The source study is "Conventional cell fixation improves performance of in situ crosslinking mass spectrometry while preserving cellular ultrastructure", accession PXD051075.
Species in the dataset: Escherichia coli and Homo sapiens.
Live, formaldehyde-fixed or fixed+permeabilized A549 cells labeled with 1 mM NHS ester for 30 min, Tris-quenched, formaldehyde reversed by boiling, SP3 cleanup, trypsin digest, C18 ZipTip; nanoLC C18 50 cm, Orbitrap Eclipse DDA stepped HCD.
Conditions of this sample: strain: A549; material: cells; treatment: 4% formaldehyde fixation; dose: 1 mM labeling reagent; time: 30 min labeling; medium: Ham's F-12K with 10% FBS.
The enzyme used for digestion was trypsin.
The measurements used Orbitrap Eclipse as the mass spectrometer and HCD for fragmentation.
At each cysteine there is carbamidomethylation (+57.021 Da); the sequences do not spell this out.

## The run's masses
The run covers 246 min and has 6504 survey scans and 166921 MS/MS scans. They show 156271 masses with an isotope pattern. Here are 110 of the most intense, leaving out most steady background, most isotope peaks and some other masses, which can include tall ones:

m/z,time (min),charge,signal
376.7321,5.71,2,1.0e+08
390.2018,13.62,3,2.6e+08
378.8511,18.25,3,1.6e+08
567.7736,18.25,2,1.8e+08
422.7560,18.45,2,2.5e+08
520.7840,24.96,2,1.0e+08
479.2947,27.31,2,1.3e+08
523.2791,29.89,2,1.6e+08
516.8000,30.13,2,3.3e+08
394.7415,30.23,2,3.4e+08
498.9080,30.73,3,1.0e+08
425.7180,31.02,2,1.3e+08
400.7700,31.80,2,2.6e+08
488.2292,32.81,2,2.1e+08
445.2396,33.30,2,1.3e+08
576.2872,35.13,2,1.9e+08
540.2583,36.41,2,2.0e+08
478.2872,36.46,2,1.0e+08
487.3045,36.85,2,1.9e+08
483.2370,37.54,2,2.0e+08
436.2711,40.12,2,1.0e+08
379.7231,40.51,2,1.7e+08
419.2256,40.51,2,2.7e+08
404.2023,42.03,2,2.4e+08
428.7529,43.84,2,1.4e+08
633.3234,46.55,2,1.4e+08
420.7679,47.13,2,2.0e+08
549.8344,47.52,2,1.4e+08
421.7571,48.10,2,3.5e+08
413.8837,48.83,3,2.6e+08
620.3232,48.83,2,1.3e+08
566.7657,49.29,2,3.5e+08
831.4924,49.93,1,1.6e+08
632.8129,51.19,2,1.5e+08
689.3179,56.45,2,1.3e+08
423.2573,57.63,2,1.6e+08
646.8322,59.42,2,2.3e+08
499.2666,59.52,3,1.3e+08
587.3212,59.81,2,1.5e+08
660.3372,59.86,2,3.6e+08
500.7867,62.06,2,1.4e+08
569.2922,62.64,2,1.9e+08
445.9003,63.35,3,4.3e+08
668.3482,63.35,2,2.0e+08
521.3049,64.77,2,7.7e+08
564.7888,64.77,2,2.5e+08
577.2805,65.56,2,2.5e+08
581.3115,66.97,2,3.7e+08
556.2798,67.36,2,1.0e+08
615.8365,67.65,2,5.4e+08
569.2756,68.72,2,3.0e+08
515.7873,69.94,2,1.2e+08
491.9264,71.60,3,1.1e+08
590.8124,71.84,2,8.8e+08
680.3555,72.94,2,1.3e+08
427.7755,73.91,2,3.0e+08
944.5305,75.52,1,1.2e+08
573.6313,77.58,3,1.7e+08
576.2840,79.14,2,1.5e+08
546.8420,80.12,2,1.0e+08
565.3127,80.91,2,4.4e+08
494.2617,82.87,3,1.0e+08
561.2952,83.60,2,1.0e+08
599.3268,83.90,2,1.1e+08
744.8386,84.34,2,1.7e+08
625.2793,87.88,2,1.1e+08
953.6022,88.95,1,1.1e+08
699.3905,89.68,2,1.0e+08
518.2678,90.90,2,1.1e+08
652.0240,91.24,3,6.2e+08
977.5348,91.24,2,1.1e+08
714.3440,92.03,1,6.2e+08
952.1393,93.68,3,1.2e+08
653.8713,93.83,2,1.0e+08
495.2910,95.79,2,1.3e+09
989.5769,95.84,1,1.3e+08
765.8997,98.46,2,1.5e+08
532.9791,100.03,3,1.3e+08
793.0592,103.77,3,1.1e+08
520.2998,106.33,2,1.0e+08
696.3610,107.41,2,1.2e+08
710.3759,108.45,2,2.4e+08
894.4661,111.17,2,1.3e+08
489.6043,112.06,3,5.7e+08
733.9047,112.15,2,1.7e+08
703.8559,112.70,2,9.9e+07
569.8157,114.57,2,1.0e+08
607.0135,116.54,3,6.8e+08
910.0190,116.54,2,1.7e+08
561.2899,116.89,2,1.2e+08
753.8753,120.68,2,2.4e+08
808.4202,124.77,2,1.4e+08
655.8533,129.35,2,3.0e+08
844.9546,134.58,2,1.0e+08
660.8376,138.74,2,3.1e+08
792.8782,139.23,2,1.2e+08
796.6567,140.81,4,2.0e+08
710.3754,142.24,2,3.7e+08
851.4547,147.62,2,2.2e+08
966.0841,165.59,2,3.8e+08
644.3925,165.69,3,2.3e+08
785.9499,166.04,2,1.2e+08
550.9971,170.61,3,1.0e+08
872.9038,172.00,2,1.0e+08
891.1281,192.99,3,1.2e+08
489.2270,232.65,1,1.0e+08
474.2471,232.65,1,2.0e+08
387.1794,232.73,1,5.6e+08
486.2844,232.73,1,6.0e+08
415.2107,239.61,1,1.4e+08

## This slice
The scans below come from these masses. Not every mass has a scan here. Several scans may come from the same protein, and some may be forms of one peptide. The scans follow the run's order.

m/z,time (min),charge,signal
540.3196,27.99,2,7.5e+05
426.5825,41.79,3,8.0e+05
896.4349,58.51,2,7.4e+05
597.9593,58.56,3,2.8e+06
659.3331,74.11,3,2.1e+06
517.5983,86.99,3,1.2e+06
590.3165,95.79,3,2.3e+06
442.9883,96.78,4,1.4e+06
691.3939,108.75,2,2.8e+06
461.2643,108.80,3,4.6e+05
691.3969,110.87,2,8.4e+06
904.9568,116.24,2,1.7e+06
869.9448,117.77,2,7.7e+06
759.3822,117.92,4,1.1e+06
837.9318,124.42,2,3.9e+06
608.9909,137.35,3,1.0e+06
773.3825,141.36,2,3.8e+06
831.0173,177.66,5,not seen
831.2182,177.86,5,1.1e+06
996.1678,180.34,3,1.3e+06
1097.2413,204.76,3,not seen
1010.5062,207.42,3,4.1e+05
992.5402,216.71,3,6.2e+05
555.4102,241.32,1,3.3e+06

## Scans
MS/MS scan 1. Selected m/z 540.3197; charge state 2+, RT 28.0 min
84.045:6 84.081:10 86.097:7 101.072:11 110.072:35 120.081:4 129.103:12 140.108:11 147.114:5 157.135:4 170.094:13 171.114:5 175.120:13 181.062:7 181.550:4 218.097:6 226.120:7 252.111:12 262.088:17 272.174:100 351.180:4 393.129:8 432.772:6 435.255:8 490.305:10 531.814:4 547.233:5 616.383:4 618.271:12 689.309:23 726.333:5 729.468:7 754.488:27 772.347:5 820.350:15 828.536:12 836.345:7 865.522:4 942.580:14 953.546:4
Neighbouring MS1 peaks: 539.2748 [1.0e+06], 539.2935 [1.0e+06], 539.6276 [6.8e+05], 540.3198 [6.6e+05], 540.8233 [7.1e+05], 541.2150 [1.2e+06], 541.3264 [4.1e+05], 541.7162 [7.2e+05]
Likeliest peptide: HNVIK[+56.0262]TGVR, highly likely
Peak annotations:
- L/I immonium, 86.097
- H immonium, 110.072
- y1, 175.120
- b2, 252.111
- b3, 351.180
- prec-NH3 2+, 531.814
- y5, 616.383
- y6, 729.468
- y7, 828.536
- y8, 942.580

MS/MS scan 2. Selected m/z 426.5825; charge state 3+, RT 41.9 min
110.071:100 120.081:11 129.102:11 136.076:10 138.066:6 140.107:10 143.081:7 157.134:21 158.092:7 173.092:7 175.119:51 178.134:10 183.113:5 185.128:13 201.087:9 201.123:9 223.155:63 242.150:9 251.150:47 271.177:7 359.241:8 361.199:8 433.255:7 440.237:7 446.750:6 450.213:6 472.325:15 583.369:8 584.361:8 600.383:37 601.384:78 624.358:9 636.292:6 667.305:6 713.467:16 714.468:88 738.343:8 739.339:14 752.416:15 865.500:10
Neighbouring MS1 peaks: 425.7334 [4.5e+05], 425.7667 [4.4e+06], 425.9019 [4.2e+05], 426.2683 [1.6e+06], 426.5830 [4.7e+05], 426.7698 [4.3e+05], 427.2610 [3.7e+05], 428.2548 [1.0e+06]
Likeliest peptide: LAEVIQK[+56.0262]HQR, highly likely
Peak annotations:
- H immonium, 110.071
- a2, 157.134
- y1-NH3, 158.092
- y1, 175.119
- b2, 185.128
- y6 2+, 433.255
- y3, 440.237
- y4, 624.358
- y5, 752.416
- y6, 865.500

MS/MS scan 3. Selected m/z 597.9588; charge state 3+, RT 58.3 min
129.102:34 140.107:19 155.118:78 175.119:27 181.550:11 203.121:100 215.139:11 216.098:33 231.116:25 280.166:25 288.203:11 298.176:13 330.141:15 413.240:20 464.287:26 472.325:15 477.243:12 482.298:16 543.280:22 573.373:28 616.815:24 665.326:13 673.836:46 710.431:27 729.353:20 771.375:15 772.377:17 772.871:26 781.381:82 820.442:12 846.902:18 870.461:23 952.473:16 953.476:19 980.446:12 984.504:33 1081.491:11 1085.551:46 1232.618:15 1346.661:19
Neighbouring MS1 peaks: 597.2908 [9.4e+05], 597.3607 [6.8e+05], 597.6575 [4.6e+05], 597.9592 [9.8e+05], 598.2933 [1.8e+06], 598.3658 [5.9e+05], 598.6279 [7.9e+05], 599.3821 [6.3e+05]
Likeliest peptide: VMSQNFTNCHTK[+56.0262]IR, highly likely
Peak annotations:
- y1, 175.119
- a2, 203.121
- internal SQ, 216.098
- b2, 231.116
- y2, 288.203
- internal SQN, 330.141
- y3, 472.325
- y8 2+, 543.280
- y4, 573.373
- y9 2+, 616.815
- y10-NH3 2+, 665.326
- y10 2+, 673.836
- y5, 710.431
- y11-NH3 2+, 729.353
- y12-H2O 2+, 772.377
- y12-NH3 2+, 772.871
- y12 2+, 781.381
- y13 2+, 846.902
- y6, 870.461
- y7, 984.504
- y8, 1085.551
- y9, 1232.618
- y10, 1346.661

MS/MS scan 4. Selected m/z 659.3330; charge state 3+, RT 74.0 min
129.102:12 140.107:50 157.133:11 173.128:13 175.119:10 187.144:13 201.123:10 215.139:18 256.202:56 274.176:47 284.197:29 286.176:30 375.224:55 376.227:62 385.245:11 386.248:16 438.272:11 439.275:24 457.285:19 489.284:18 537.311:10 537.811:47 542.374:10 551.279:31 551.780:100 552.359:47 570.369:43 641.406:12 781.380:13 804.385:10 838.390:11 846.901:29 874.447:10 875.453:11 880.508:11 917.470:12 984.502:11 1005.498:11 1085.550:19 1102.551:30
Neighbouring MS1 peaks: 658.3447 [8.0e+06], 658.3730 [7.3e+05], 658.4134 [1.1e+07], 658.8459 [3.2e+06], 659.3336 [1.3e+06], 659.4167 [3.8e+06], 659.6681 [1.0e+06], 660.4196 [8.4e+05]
Likeliest peptide: K[+56.0262]VMSQNFTNCHTK[+56.0262]IR, about even
Peak annotations:
- a1, 157.133
- y1, 175.119
- a2, 256.202
- b2, 284.197
- y12 2+, 781.380
- y13-NH3 2+, 838.390
- y13 2+, 846.901
- y7, 984.502
- y8, 1085.550

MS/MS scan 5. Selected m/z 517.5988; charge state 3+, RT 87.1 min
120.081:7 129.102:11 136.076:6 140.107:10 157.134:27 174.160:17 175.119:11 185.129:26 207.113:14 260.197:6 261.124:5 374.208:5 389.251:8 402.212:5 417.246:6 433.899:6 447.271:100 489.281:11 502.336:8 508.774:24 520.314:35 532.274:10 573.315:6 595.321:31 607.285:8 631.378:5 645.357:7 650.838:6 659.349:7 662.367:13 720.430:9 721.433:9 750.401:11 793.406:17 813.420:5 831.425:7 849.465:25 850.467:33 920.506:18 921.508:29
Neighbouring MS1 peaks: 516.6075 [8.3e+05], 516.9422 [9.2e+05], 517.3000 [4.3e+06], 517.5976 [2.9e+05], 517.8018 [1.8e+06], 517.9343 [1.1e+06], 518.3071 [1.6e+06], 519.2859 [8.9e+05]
Likeliest peptide: YRADTLGELDLER, highly likely
Peak annotations:
- Y immonium, 136.076
- y1, 175.119
- y3, 417.246
- y4, 532.274
- b5, 607.285
- y5, 645.357
- y7, 831.425
Probably co-isolated: QLMCLLTR, 2+, precursor 517.78. Ions: y3 389.251, y4 502.336, y5 662.367, y6 793.406

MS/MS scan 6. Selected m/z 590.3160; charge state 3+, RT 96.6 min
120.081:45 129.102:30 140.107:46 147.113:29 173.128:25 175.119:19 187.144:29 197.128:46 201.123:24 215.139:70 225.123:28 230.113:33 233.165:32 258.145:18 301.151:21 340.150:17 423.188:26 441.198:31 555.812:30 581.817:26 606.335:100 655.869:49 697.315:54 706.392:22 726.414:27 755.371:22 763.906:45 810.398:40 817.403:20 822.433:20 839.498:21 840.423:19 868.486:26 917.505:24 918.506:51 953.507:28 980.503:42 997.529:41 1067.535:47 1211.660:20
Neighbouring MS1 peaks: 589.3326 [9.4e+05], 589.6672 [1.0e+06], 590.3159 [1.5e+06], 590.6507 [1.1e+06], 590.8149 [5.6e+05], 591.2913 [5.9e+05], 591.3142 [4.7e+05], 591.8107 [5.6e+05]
Likeliest peptide: ELDTVTLEDIKEHVK, almost certain
Peak annotations:
- y1-H2O, 129.102
- y1, 147.113
- internal TV-CO, 173.128
- internal TV, 201.123
- a2, 215.139
- b2-H2O, 225.123
- internal KE, 258.145
- b3-H2O, 340.150
- b4-H2O, 441.198
- y9 2+, 555.812
- y10 2+, 606.335
- y11 2+, 655.869
- y12 2+, 706.392
- y13 2+, 763.906
- y7, 868.486
- y8-NH3, 980.503
- y8, 997.529
- y10, 1211.660

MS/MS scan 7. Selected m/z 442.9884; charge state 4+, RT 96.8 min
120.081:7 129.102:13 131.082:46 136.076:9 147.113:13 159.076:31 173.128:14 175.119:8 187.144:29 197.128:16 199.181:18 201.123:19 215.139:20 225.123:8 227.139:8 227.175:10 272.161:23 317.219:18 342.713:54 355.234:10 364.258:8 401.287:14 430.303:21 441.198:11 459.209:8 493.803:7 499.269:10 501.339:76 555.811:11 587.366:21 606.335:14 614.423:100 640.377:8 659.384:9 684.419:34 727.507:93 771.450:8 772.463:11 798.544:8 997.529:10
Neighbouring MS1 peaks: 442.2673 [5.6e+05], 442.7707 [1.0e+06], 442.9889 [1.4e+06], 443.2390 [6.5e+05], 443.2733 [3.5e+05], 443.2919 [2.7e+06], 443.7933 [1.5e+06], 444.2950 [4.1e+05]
The same neutral mass as scan 6, at another charge and at about the same time. Shared peaks include scan 6's y1, y8, y9 2+ and y10 2+.
Likeliest peptide: ELDTVTLEDIKEHVK, highly likely
Peak annotations:
- y1-H2O, 129.102
- y1, 147.113
- a2, 215.139
- b2-H2O, 225.123
- b4-H2O, 441.198
- b4, 459.209
- y8 2+, 499.269
- y9 2+, 555.811
- y10 2+, 606.335
- y5, 640.377
- y8, 997.529
Probably co-isolated: SALLALGLK, 2+, precursor 443.29. Ions: b2 159.076, b3 272.161, y3 317.219, y4 430.303, y5 501.339, y6 614.423, y7 727.507, y8 798.544

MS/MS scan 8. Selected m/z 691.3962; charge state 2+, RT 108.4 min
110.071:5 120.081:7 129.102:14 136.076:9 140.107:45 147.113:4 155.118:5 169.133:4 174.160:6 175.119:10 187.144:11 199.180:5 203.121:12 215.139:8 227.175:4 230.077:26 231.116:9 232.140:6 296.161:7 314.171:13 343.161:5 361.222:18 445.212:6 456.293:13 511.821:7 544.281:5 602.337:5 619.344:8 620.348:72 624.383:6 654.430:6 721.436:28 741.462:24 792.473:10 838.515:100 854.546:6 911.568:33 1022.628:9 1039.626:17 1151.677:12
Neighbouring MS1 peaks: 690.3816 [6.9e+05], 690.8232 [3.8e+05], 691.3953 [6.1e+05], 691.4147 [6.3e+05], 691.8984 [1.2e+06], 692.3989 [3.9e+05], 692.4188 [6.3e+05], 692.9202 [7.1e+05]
Likeliest peptide: VMEK[+56.0262]PSPLLVGR, highly likely
Peak annotations:
- y1, 175.119
- a2, 203.121
- b2, 231.116
- y2, 232.140
- internal MEK[+56.0262], 445.212
- y9 2+, 511.821
- b4, 544.281
- y6, 654.430
- y7, 741.462
- y8, 838.515
- y9, 1022.628
- y10, 1151.677

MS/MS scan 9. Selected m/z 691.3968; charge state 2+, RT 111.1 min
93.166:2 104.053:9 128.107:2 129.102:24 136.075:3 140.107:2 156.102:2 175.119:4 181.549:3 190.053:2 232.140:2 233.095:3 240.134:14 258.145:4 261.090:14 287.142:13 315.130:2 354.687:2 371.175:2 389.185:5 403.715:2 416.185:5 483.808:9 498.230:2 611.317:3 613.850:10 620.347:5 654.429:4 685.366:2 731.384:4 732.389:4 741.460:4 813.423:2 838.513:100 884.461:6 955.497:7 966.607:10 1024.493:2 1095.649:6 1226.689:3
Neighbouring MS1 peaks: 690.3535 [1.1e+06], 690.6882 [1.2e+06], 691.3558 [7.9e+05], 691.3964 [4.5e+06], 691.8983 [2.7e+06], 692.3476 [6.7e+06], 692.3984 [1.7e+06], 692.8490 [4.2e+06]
Likeliest peptide: none found

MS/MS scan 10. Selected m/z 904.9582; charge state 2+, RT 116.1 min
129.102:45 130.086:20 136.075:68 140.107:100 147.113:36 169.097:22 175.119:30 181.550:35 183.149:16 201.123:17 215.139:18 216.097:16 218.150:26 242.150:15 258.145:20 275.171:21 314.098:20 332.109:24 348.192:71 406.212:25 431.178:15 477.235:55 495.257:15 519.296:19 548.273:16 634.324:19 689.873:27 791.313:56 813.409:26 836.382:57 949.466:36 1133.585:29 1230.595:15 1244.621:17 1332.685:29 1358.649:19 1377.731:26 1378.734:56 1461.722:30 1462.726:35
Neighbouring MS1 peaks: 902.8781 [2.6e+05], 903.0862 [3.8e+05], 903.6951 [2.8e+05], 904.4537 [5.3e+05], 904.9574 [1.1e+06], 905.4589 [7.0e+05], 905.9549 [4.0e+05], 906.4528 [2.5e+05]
Likeliest peptide: YK[+56.0262]EAQK[+56.0262]ISDDLMQK, highly likely
Peak annotations:
- y1-H2O, 129.102
- y1-NH3, 130.086
- Y immonium, 136.075
- y1, 147.113
- internal IS, 201.123
- y2-NH3, 258.145
- y2, 275.171
- b2, 348.192
- y3, 406.212
- internal ISDD, 431.178
- b3, 477.235
- y4, 519.296
- b4, 548.273
- y5, 634.324
- y7, 836.382
- y8, 949.466
- y9, 1133.585
- y10-NH3, 1244.621
- y11, 1332.685
- y12, 1461.722
- y12 M+1, 1462.726

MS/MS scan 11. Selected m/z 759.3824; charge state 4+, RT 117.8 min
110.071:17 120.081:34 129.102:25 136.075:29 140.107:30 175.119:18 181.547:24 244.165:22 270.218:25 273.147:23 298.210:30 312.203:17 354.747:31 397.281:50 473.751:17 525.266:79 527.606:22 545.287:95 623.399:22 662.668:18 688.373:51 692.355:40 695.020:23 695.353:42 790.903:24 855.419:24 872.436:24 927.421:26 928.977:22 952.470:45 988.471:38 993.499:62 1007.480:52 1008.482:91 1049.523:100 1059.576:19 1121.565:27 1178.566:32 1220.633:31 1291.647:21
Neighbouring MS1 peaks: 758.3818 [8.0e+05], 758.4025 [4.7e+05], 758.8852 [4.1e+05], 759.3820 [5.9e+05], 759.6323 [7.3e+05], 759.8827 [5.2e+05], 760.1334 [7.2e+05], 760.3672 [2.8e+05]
Likeliest peptide: RKPQIICYPETGHYIEPPYFPLCR, highly likely
Peak annotations:
- H immonium, 110.071
- F immonium, 120.081
- Y immonium, 136.075
- y1, 175.119
- y4 2+, 273.147
- b5 2+, 312.203
- y8 2+, 525.266
- b13 3+, 527.606
- y4, 545.287
- b5, 623.399
- b16 3+, 662.668
- y5, 692.355
- b17 3+, 695.020
- b17 3+ M+1, 695.353
- b13 2+, 790.903
- y6, 855.419
- b14 2+, 872.436
- b15 2+, 928.977
- y7, 952.470
- y16 2+, 988.471
- b16 2+, 993.499
- y8, 1049.523
- b8, 1059.576
- y9, 1178.566
- y10, 1291.647

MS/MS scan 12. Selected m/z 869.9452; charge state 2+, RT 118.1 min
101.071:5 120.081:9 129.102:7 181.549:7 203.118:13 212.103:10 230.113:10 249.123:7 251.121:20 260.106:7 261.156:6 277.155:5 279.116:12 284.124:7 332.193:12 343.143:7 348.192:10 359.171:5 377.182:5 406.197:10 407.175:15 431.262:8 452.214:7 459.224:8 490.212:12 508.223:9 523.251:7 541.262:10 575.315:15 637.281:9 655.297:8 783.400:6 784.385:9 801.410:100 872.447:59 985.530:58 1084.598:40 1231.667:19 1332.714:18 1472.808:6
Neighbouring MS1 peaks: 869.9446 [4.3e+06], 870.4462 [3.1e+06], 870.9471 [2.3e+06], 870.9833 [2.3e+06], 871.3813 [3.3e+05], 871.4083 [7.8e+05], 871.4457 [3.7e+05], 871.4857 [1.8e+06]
Likeliest peptide: FMQTFVLAPEGSVANK, almost certain
Peak annotations:
- Q immonium, 101.071
- F immonium, 120.081
- y1-H2O, 129.102
- internal QT-H2O, 212.103
- internal QT, 230.113
- internal TF, 249.123
- a2, 251.121
- internal MQ, 260.106
- y2, 261.156
- b2, 279.116
- internal PEG, 284.124
- y3, 332.193
- internal TFV, 348.192
- internal QTF-H2O, 359.171
- internal QTF, 377.182
- b3, 407.175
- y4, 431.262
- b4-H2O, 490.212
- b4, 508.223
- internal PEGSVA, 541.262
- y6, 575.315
- b5-H2O, 637.281
- b5, 655.297
- y8-H2O, 783.400
- y8-NH3, 784.385
- y8, 801.410
- y9, 872.447
- y10, 985.530
- y11, 1084.598
- y12, 1231.667
- y13, 1332.714

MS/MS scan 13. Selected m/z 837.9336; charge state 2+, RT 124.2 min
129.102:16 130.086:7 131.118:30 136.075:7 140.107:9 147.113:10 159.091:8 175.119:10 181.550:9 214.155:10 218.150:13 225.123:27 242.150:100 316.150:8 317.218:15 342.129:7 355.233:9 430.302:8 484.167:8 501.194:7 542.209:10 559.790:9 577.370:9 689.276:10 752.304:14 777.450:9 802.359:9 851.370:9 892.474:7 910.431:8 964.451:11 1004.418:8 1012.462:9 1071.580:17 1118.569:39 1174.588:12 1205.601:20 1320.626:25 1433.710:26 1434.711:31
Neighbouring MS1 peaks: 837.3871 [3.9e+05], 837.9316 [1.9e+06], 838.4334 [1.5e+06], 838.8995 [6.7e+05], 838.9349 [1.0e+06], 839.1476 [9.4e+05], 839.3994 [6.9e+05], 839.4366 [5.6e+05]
Likeliest peptide: LQLDSPEDAEFIVAK, almost certain
Peak annotations:
- y1-H2O, 129.102
- y1-NH3, 130.086
- y1, 147.113
- a2, 214.155
- y2, 218.150
- b2-NH3, 225.123
- b2, 242.150
- internal LDS, 316.150
- y3, 317.218
- internal PED, 342.129
- b3, 355.233
- y4, 430.302
- internal PEDAE, 542.209
- y10 2+, 559.790
- y5, 577.370
- internal PEDAEF, 689.276
- y7, 777.450
- y8, 892.474
- y10, 1118.569
- y11, 1205.601
- y12, 1320.626
- y13, 1433.710
- y13 M+1, 1434.711

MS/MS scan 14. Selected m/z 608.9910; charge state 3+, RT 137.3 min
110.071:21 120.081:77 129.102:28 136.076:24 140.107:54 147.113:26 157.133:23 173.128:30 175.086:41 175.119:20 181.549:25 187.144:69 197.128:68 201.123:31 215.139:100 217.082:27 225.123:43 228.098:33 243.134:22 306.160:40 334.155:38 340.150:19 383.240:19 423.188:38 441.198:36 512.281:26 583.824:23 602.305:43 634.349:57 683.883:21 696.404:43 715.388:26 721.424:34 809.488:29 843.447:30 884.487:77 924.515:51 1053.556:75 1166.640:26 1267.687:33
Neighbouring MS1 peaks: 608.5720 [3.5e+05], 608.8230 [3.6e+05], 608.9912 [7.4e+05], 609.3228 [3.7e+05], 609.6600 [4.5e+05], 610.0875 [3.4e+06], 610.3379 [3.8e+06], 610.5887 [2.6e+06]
Relative to scan 6, this peptide measures about 56.02 Da heavier. Shared peaks include that scan's y1. Moved by the same mass, divided by the ion's charge: scan 6's y7 to 924.515, y8 to 1053.556, y9 2+ to 583.824, y10 to 1267.687, y10 2+ to 634.349.
Likeliest peptide: ELDTVTLEDIK[+56.0262]EHVK, highly likely
Peak annotations:
- H immonium, 110.071
- y1-H2O, 129.102
- y1, 147.113
- internal TV-CO, 173.128
- internal TV, 201.123
- a2, 215.139
- internal DT, 217.082
- b2-H2O, 225.123
- b2, 243.134
- b3-H2O, 340.150
- y3, 383.240
- b4-H2O, 441.198
- y4, 512.281
- y9 2+, 583.824
- y10 2+, 634.349
- y11 2+, 683.883
- y5, 696.404
- y6, 809.488
- y7, 924.515
- y8, 1053.556
- y9, 1166.640
- y10, 1267.687

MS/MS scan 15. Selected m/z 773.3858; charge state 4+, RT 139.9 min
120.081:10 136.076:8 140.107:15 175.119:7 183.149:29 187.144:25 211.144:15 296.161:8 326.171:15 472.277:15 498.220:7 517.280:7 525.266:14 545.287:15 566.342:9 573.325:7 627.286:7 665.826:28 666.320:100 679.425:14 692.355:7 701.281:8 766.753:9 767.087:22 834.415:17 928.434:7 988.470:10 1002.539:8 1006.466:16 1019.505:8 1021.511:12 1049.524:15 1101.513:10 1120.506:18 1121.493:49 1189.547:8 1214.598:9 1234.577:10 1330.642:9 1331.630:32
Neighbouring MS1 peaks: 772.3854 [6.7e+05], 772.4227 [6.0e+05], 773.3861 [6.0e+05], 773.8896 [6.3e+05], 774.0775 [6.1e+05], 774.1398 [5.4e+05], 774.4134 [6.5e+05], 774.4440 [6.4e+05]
Likeliest peptide: RK[+56.0262]PQIICYPETGHYIEPPYFPLCR, less likely
Peak annotations:
- F immonium, 120.081
- Y immonium, 136.076
- y1, 175.119
- y8 2+, 525.266
- y4, 545.287
- b4, 566.342
- b5, 679.425
- y5, 692.355
- y16 2+, 988.470
- b16 2+, 1021.511
- y8, 1049.524

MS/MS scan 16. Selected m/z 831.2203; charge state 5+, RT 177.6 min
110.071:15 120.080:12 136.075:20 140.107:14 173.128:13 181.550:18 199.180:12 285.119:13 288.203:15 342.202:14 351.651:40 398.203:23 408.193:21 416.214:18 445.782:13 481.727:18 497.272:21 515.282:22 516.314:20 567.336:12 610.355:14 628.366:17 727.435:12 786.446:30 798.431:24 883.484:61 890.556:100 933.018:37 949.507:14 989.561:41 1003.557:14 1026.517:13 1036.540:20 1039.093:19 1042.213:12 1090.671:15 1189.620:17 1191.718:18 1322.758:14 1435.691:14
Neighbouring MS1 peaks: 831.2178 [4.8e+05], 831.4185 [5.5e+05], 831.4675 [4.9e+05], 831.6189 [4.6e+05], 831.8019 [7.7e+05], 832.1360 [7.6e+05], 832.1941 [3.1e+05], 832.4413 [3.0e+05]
Likeliest peptide: HPDSHQLFIGNLPHEVDKSELK[+56.0262]DFFQSYGNVVELR picked at isotope +1, less likely or HPDSHQLFIGNLPHEVDK[+56.0262]SELKDFFQSYGNVVELR picked at isotope +1, less likely
The peaks do not settle the modification site.
Peak annotations (best match):
- H immonium, 110.071
- F immonium, 120.080
- Y immonium, 136.075
- y2, 288.203
- internal VEL, 342.202
- b6 2+, 351.651
- b7 2+, 408.193
- b8 2+, 481.727
- y4, 516.314
- y7, 786.446
- y8, 949.507
- y9, 1036.540

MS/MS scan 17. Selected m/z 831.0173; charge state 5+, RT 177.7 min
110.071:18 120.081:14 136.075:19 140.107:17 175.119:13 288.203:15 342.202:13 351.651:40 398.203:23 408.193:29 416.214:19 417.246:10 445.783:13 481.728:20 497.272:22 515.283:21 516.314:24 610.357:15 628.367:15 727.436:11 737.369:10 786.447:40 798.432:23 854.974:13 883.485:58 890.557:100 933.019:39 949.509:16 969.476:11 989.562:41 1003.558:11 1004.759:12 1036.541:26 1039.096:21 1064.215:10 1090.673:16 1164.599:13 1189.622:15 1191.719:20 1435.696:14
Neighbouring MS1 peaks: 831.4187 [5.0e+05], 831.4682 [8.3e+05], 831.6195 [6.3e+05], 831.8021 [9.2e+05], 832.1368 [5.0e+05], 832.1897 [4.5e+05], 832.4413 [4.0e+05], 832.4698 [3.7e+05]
Likeliest peptide: HPDSHQLFIGNLPHEVDKSELK[+56.0262]DFFQSYGNVVELR, less likely or HPDSHQLFIGNLPHEVDK[+56.0262]SELKDFFQSYGNVVELR, less likely
The peaks do not settle the modification site.
Peak annotations (best match):
- H immonium, 110.071
- F immonium, 120.081
- Y immonium, 136.075
- y1, 175.119
- y2, 288.203
- internal VEL, 342.202
- b6 2+, 351.651
- b7 2+, 408.193
- y3, 417.246
- b8 2+, 481.728
- y4, 516.314
- y7, 786.447
- y8, 949.509
- y9, 1036.541
- y10, 1164.599

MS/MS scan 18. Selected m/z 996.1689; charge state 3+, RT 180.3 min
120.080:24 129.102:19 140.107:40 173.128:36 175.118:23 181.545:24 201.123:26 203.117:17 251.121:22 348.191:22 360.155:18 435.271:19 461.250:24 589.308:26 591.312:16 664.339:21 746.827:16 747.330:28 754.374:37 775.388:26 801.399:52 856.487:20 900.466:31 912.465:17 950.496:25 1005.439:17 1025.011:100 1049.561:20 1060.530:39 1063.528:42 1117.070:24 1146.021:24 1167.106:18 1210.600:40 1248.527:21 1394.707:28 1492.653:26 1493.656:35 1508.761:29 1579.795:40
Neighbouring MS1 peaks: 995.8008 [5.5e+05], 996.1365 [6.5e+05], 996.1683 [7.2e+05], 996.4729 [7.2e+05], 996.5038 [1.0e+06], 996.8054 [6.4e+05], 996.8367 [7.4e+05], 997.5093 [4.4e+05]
Likeliest peptide: FMQTFVLAPEGSVANK[+56.0262]FYVHNDIFR, highly likely
Peak annotations:
- F immonium, 120.080
- y1, 175.118
- a2, 251.121
- internal TFV, 348.191
- y3, 435.271
- y5, 664.339
- y6, 801.399
- y7, 900.466
- y17 2+, 1025.011
- y18 2+, 1060.530
- y8, 1063.528
- y19 2+, 1117.070
- y9, 1210.600
- y10, 1394.707
- y11, 1508.761
- y12, 1579.795

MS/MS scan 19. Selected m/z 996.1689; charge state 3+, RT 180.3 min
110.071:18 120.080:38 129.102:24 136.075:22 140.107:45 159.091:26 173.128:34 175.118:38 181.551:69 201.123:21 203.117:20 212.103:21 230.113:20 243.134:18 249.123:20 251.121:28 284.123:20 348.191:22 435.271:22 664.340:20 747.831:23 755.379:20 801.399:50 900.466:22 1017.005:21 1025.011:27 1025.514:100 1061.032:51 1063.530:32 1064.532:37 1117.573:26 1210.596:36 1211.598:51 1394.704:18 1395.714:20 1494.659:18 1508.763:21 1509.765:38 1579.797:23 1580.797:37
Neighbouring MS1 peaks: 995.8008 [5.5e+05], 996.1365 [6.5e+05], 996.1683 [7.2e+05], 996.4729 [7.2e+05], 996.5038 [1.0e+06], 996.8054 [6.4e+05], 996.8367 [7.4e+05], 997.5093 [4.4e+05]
Likeliest peptide: FMQTFVLAPEGSVANK[+56.0262]FYVHNDIFR, about even
Peak annotations:
- H immonium, 110.071
- F immonium, 120.080
- Y immonium, 136.075
- y1, 175.118
- a2, 251.121
- internal PEG, 284.123
- internal TFV, 348.191
- y3, 435.271
- y5, 664.340
- y6, 801.399
- y7, 900.466
- y17 2+, 1025.011
- y8, 1063.530
- y8 M+1, 1064.532
- y9, 1210.596
- y9 M+1, 1211.598
- y11, 1508.763
- y11 M+1, 1509.765
- y12, 1579.797
- y12 M+1, 1580.797

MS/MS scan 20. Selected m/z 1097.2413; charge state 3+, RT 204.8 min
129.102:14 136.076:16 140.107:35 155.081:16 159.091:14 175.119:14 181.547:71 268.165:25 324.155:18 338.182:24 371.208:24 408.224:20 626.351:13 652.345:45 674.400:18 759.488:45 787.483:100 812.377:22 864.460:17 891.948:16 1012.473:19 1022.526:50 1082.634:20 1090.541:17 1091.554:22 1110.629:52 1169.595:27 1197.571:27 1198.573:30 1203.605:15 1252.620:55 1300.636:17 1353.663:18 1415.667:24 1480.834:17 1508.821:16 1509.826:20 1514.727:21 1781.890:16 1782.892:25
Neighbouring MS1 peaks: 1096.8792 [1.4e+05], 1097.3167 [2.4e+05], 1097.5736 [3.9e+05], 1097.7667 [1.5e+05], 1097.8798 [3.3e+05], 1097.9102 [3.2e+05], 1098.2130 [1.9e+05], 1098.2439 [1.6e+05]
Likeliest peptide: VRGTLFLPPEPGPFPGIVDMFGTGGGLLEYR, highly likely
Peak annotations:
- Y immonium, 136.076
- internal PG, 155.081
- y1, 175.119
- internal PGI, 268.165
- internal PPE, 324.155
- y2, 338.182
- b6, 674.400
- a7, 759.488
- b7, 787.483
- y8, 864.460
- y10, 1022.526
- a10, 1082.634
- y21 2+, 1090.541
- prec-NH3 3+, 1091.554
- b10, 1110.629
- y11, 1169.595
- y23 2+, 1203.605
- y12, 1300.636
- y13, 1415.667
- a14, 1480.834
- b14, 1508.821
- b14 M+1, 1509.826
- y14, 1514.727
- y17, 1781.890
- y17 M+1, 1782.892
Probably co-isolated: AITISSALQAGTVWVNCYGVVSAQCPFGGFK, 3+, precursor 1096.88. Ions: y4 408.224, y6 652.345, y7 812.377, y11 1197.571, y13 1353.663

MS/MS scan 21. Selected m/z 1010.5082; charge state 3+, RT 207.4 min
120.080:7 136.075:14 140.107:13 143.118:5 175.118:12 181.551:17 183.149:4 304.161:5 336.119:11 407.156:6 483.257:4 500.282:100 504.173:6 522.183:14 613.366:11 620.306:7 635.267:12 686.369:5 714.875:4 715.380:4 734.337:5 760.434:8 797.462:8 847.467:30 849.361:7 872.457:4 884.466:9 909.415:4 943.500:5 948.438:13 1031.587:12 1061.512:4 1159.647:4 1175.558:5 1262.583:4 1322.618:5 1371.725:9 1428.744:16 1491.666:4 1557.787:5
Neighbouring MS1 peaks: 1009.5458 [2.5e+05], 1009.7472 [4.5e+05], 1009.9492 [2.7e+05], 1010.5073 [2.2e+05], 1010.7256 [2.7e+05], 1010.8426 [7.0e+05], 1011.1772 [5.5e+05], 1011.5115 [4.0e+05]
Likeliest peptide: DGYADIVDVLNSPLEGPDQK[+56.0262]SFIPVER, highly likely
Peak annotations:
- F immonium, 120.080
- Y immonium, 136.075
- y1, 175.118
- y2, 304.161
- b3, 336.119
- b4, 407.156
- y4-NH3, 483.257
- y4, 500.282
- b5-H2O, 504.173
- b5, 522.183
- y5, 613.366
- b6, 635.267
- y11 2+, 686.369
- y12 2+, 714.875
- y12 2+ M+1, 715.380
- b7, 734.337
- y6, 760.434
- y7, 847.467
- b8, 849.361
- y15 2+, 884.466
- b9, 948.438
- y8, 1031.587
- b10, 1061.512
- y9, 1159.647
- b11, 1175.558
- b12, 1262.583
- y11, 1371.725
- y12, 1428.744
- y13, 1557.787

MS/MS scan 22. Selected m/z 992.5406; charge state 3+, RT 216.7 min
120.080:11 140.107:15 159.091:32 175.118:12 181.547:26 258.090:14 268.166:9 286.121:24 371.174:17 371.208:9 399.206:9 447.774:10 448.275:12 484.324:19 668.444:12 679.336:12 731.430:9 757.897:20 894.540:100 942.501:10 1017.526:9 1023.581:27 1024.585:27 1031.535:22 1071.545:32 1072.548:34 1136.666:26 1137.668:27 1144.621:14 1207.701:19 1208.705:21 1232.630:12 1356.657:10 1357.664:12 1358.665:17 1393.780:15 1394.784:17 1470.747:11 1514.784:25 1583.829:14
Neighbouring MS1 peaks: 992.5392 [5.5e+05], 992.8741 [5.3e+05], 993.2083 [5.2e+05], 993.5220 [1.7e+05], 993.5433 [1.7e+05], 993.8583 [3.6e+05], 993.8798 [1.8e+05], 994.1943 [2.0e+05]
Likeliest peptide: APALGGSFAGLEPMGLLWALEPEK[+56.0262]PLVR, about even
Peak annotations:
- F immonium, 120.080
- W immonium, 159.091
- y1, 175.118
- internal PMG, 286.121
- internal LWA, 371.208
- internal PMGL, 399.206
- y7 2+, 447.774
- y4, 484.324
- y5, 668.444
- y7, 894.540
- b11, 942.501
- y8, 1023.581
- y8 M+1, 1024.585
- b12, 1071.545
- b12 M+1, 1072.548
- y9, 1136.666
- y9 M+1, 1137.668
- y10, 1207.701
- y10 M+1, 1208.705
- b15, 1356.657
- b15 M+1, 1357.664
- b15 M+2, 1358.665
- y11, 1393.780
- y11 M+1, 1394.784

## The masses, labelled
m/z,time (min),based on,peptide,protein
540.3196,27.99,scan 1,HNVIK[+56.0262]TGVR,PSMD3
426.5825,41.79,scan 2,LAEVIQK[+56.0262]HQR,ALDH16A1
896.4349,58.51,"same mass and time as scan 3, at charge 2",VMSQNFTNCHTK[+56.0262]IR,G3BP1
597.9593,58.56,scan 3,VMSQNFTNCHTK[+56.0262]IR,G3BP1
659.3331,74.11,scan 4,K[+56.0262]VMSQNFTNCHTK[+56.0262]IR (only a guess),"G3BP1, if the peptide is right"
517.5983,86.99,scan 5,YRADTLGELDLER,ACOT1 (or a close relative)
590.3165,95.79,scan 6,ELDTVTLEDIKEHVK,PSMD3
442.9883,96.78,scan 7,ELDTVTLEDIKEHVK,PSMD3
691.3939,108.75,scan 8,VMEK[+56.0262]PSPLLVGR,G3BP1 (or a close relative)
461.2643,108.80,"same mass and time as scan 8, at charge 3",VMEK[+56.0262]PSPLLVGR,G3BP1 (or a close relative)
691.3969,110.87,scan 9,unknown,-
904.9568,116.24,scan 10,YK[+56.0262]EAQK[+56.0262]ISDDLMQK,PSMD3
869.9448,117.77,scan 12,FMQTFVLAPEGSVANK,G3BP1
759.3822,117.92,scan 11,RKPQIICYPETGHYIEPPYFPLCR,ACOT1 (or a close relative)
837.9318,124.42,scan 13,LQLDSPEDAEFIVAK,PSMD3
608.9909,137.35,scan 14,ELDTVTLEDIK[+56.0262]EHVK,PSMD3
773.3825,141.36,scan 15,RK[+56.0262]PQIICYPETGHYIEPPYFPLCR (only a guess),"ACOT1 (or a close relative), if the peptide is right"
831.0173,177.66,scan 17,HPDSHQLFIGNLPHEVDKSELK[+56.0262]DFFQSYGNVVELR (only a guess),"G3BP1, if the peptide is right"
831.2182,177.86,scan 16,HPDSHQLFIGNLPHEVDKSELK[+56.0262]DFFQSYGNVVELR picked at isotope +1 (only a guess),"G3BP1, if the peptide is right"
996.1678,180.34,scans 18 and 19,FMQTFVLAPEGSVANK[+56.0262]FYVHNDIFR,G3BP1
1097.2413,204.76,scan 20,VRGTLFLPPEPGPFPGIVDMFGTGGGLLEYR,ACOT1 (or a close relative)
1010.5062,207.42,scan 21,DGYADIVDVLNSPLEGPDQK[+56.0262]SFIPVER,ACOT1 (or a close relative)
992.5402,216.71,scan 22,APALGGSFAGLEPMGLLWALEPEK[+56.0262]PLVR (only a guess),"ACOT1 (or a close relative), if the peptide is right"
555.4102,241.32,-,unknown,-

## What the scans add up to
- Scans 1, 6, 7, 10, 13 and 14: 4 peptides of 26S proteasome non-ATPase regulatory subunit 3 (PSMD3, O43242). These scans cover residues 66-80, 181-194, 400-408 and 426-440 of its 534 residues.
- Scans 3, 8, 12 and 18: 4 peptides of Ras GTPase-activating protein-binding protein 1 (G3BP1, Q13283). These scans cover residues 2-13, 65-78 and 108-132 of its 466 residues. 1 of the peptides could also come from a close relative. Scans 4, 16, 17 and 19 may belong here too.
- Scans 5, 11, 20 and 21: 4 peptides of Acyl-coenzyme A thioesterase 1 (ACOT1, Q86TX2). These scans cover residues 52-64, 144-174, 287-313 and 348-371 of its 421 residues. Each could also come from a close relative. Scans 15 and 22 may belong here too.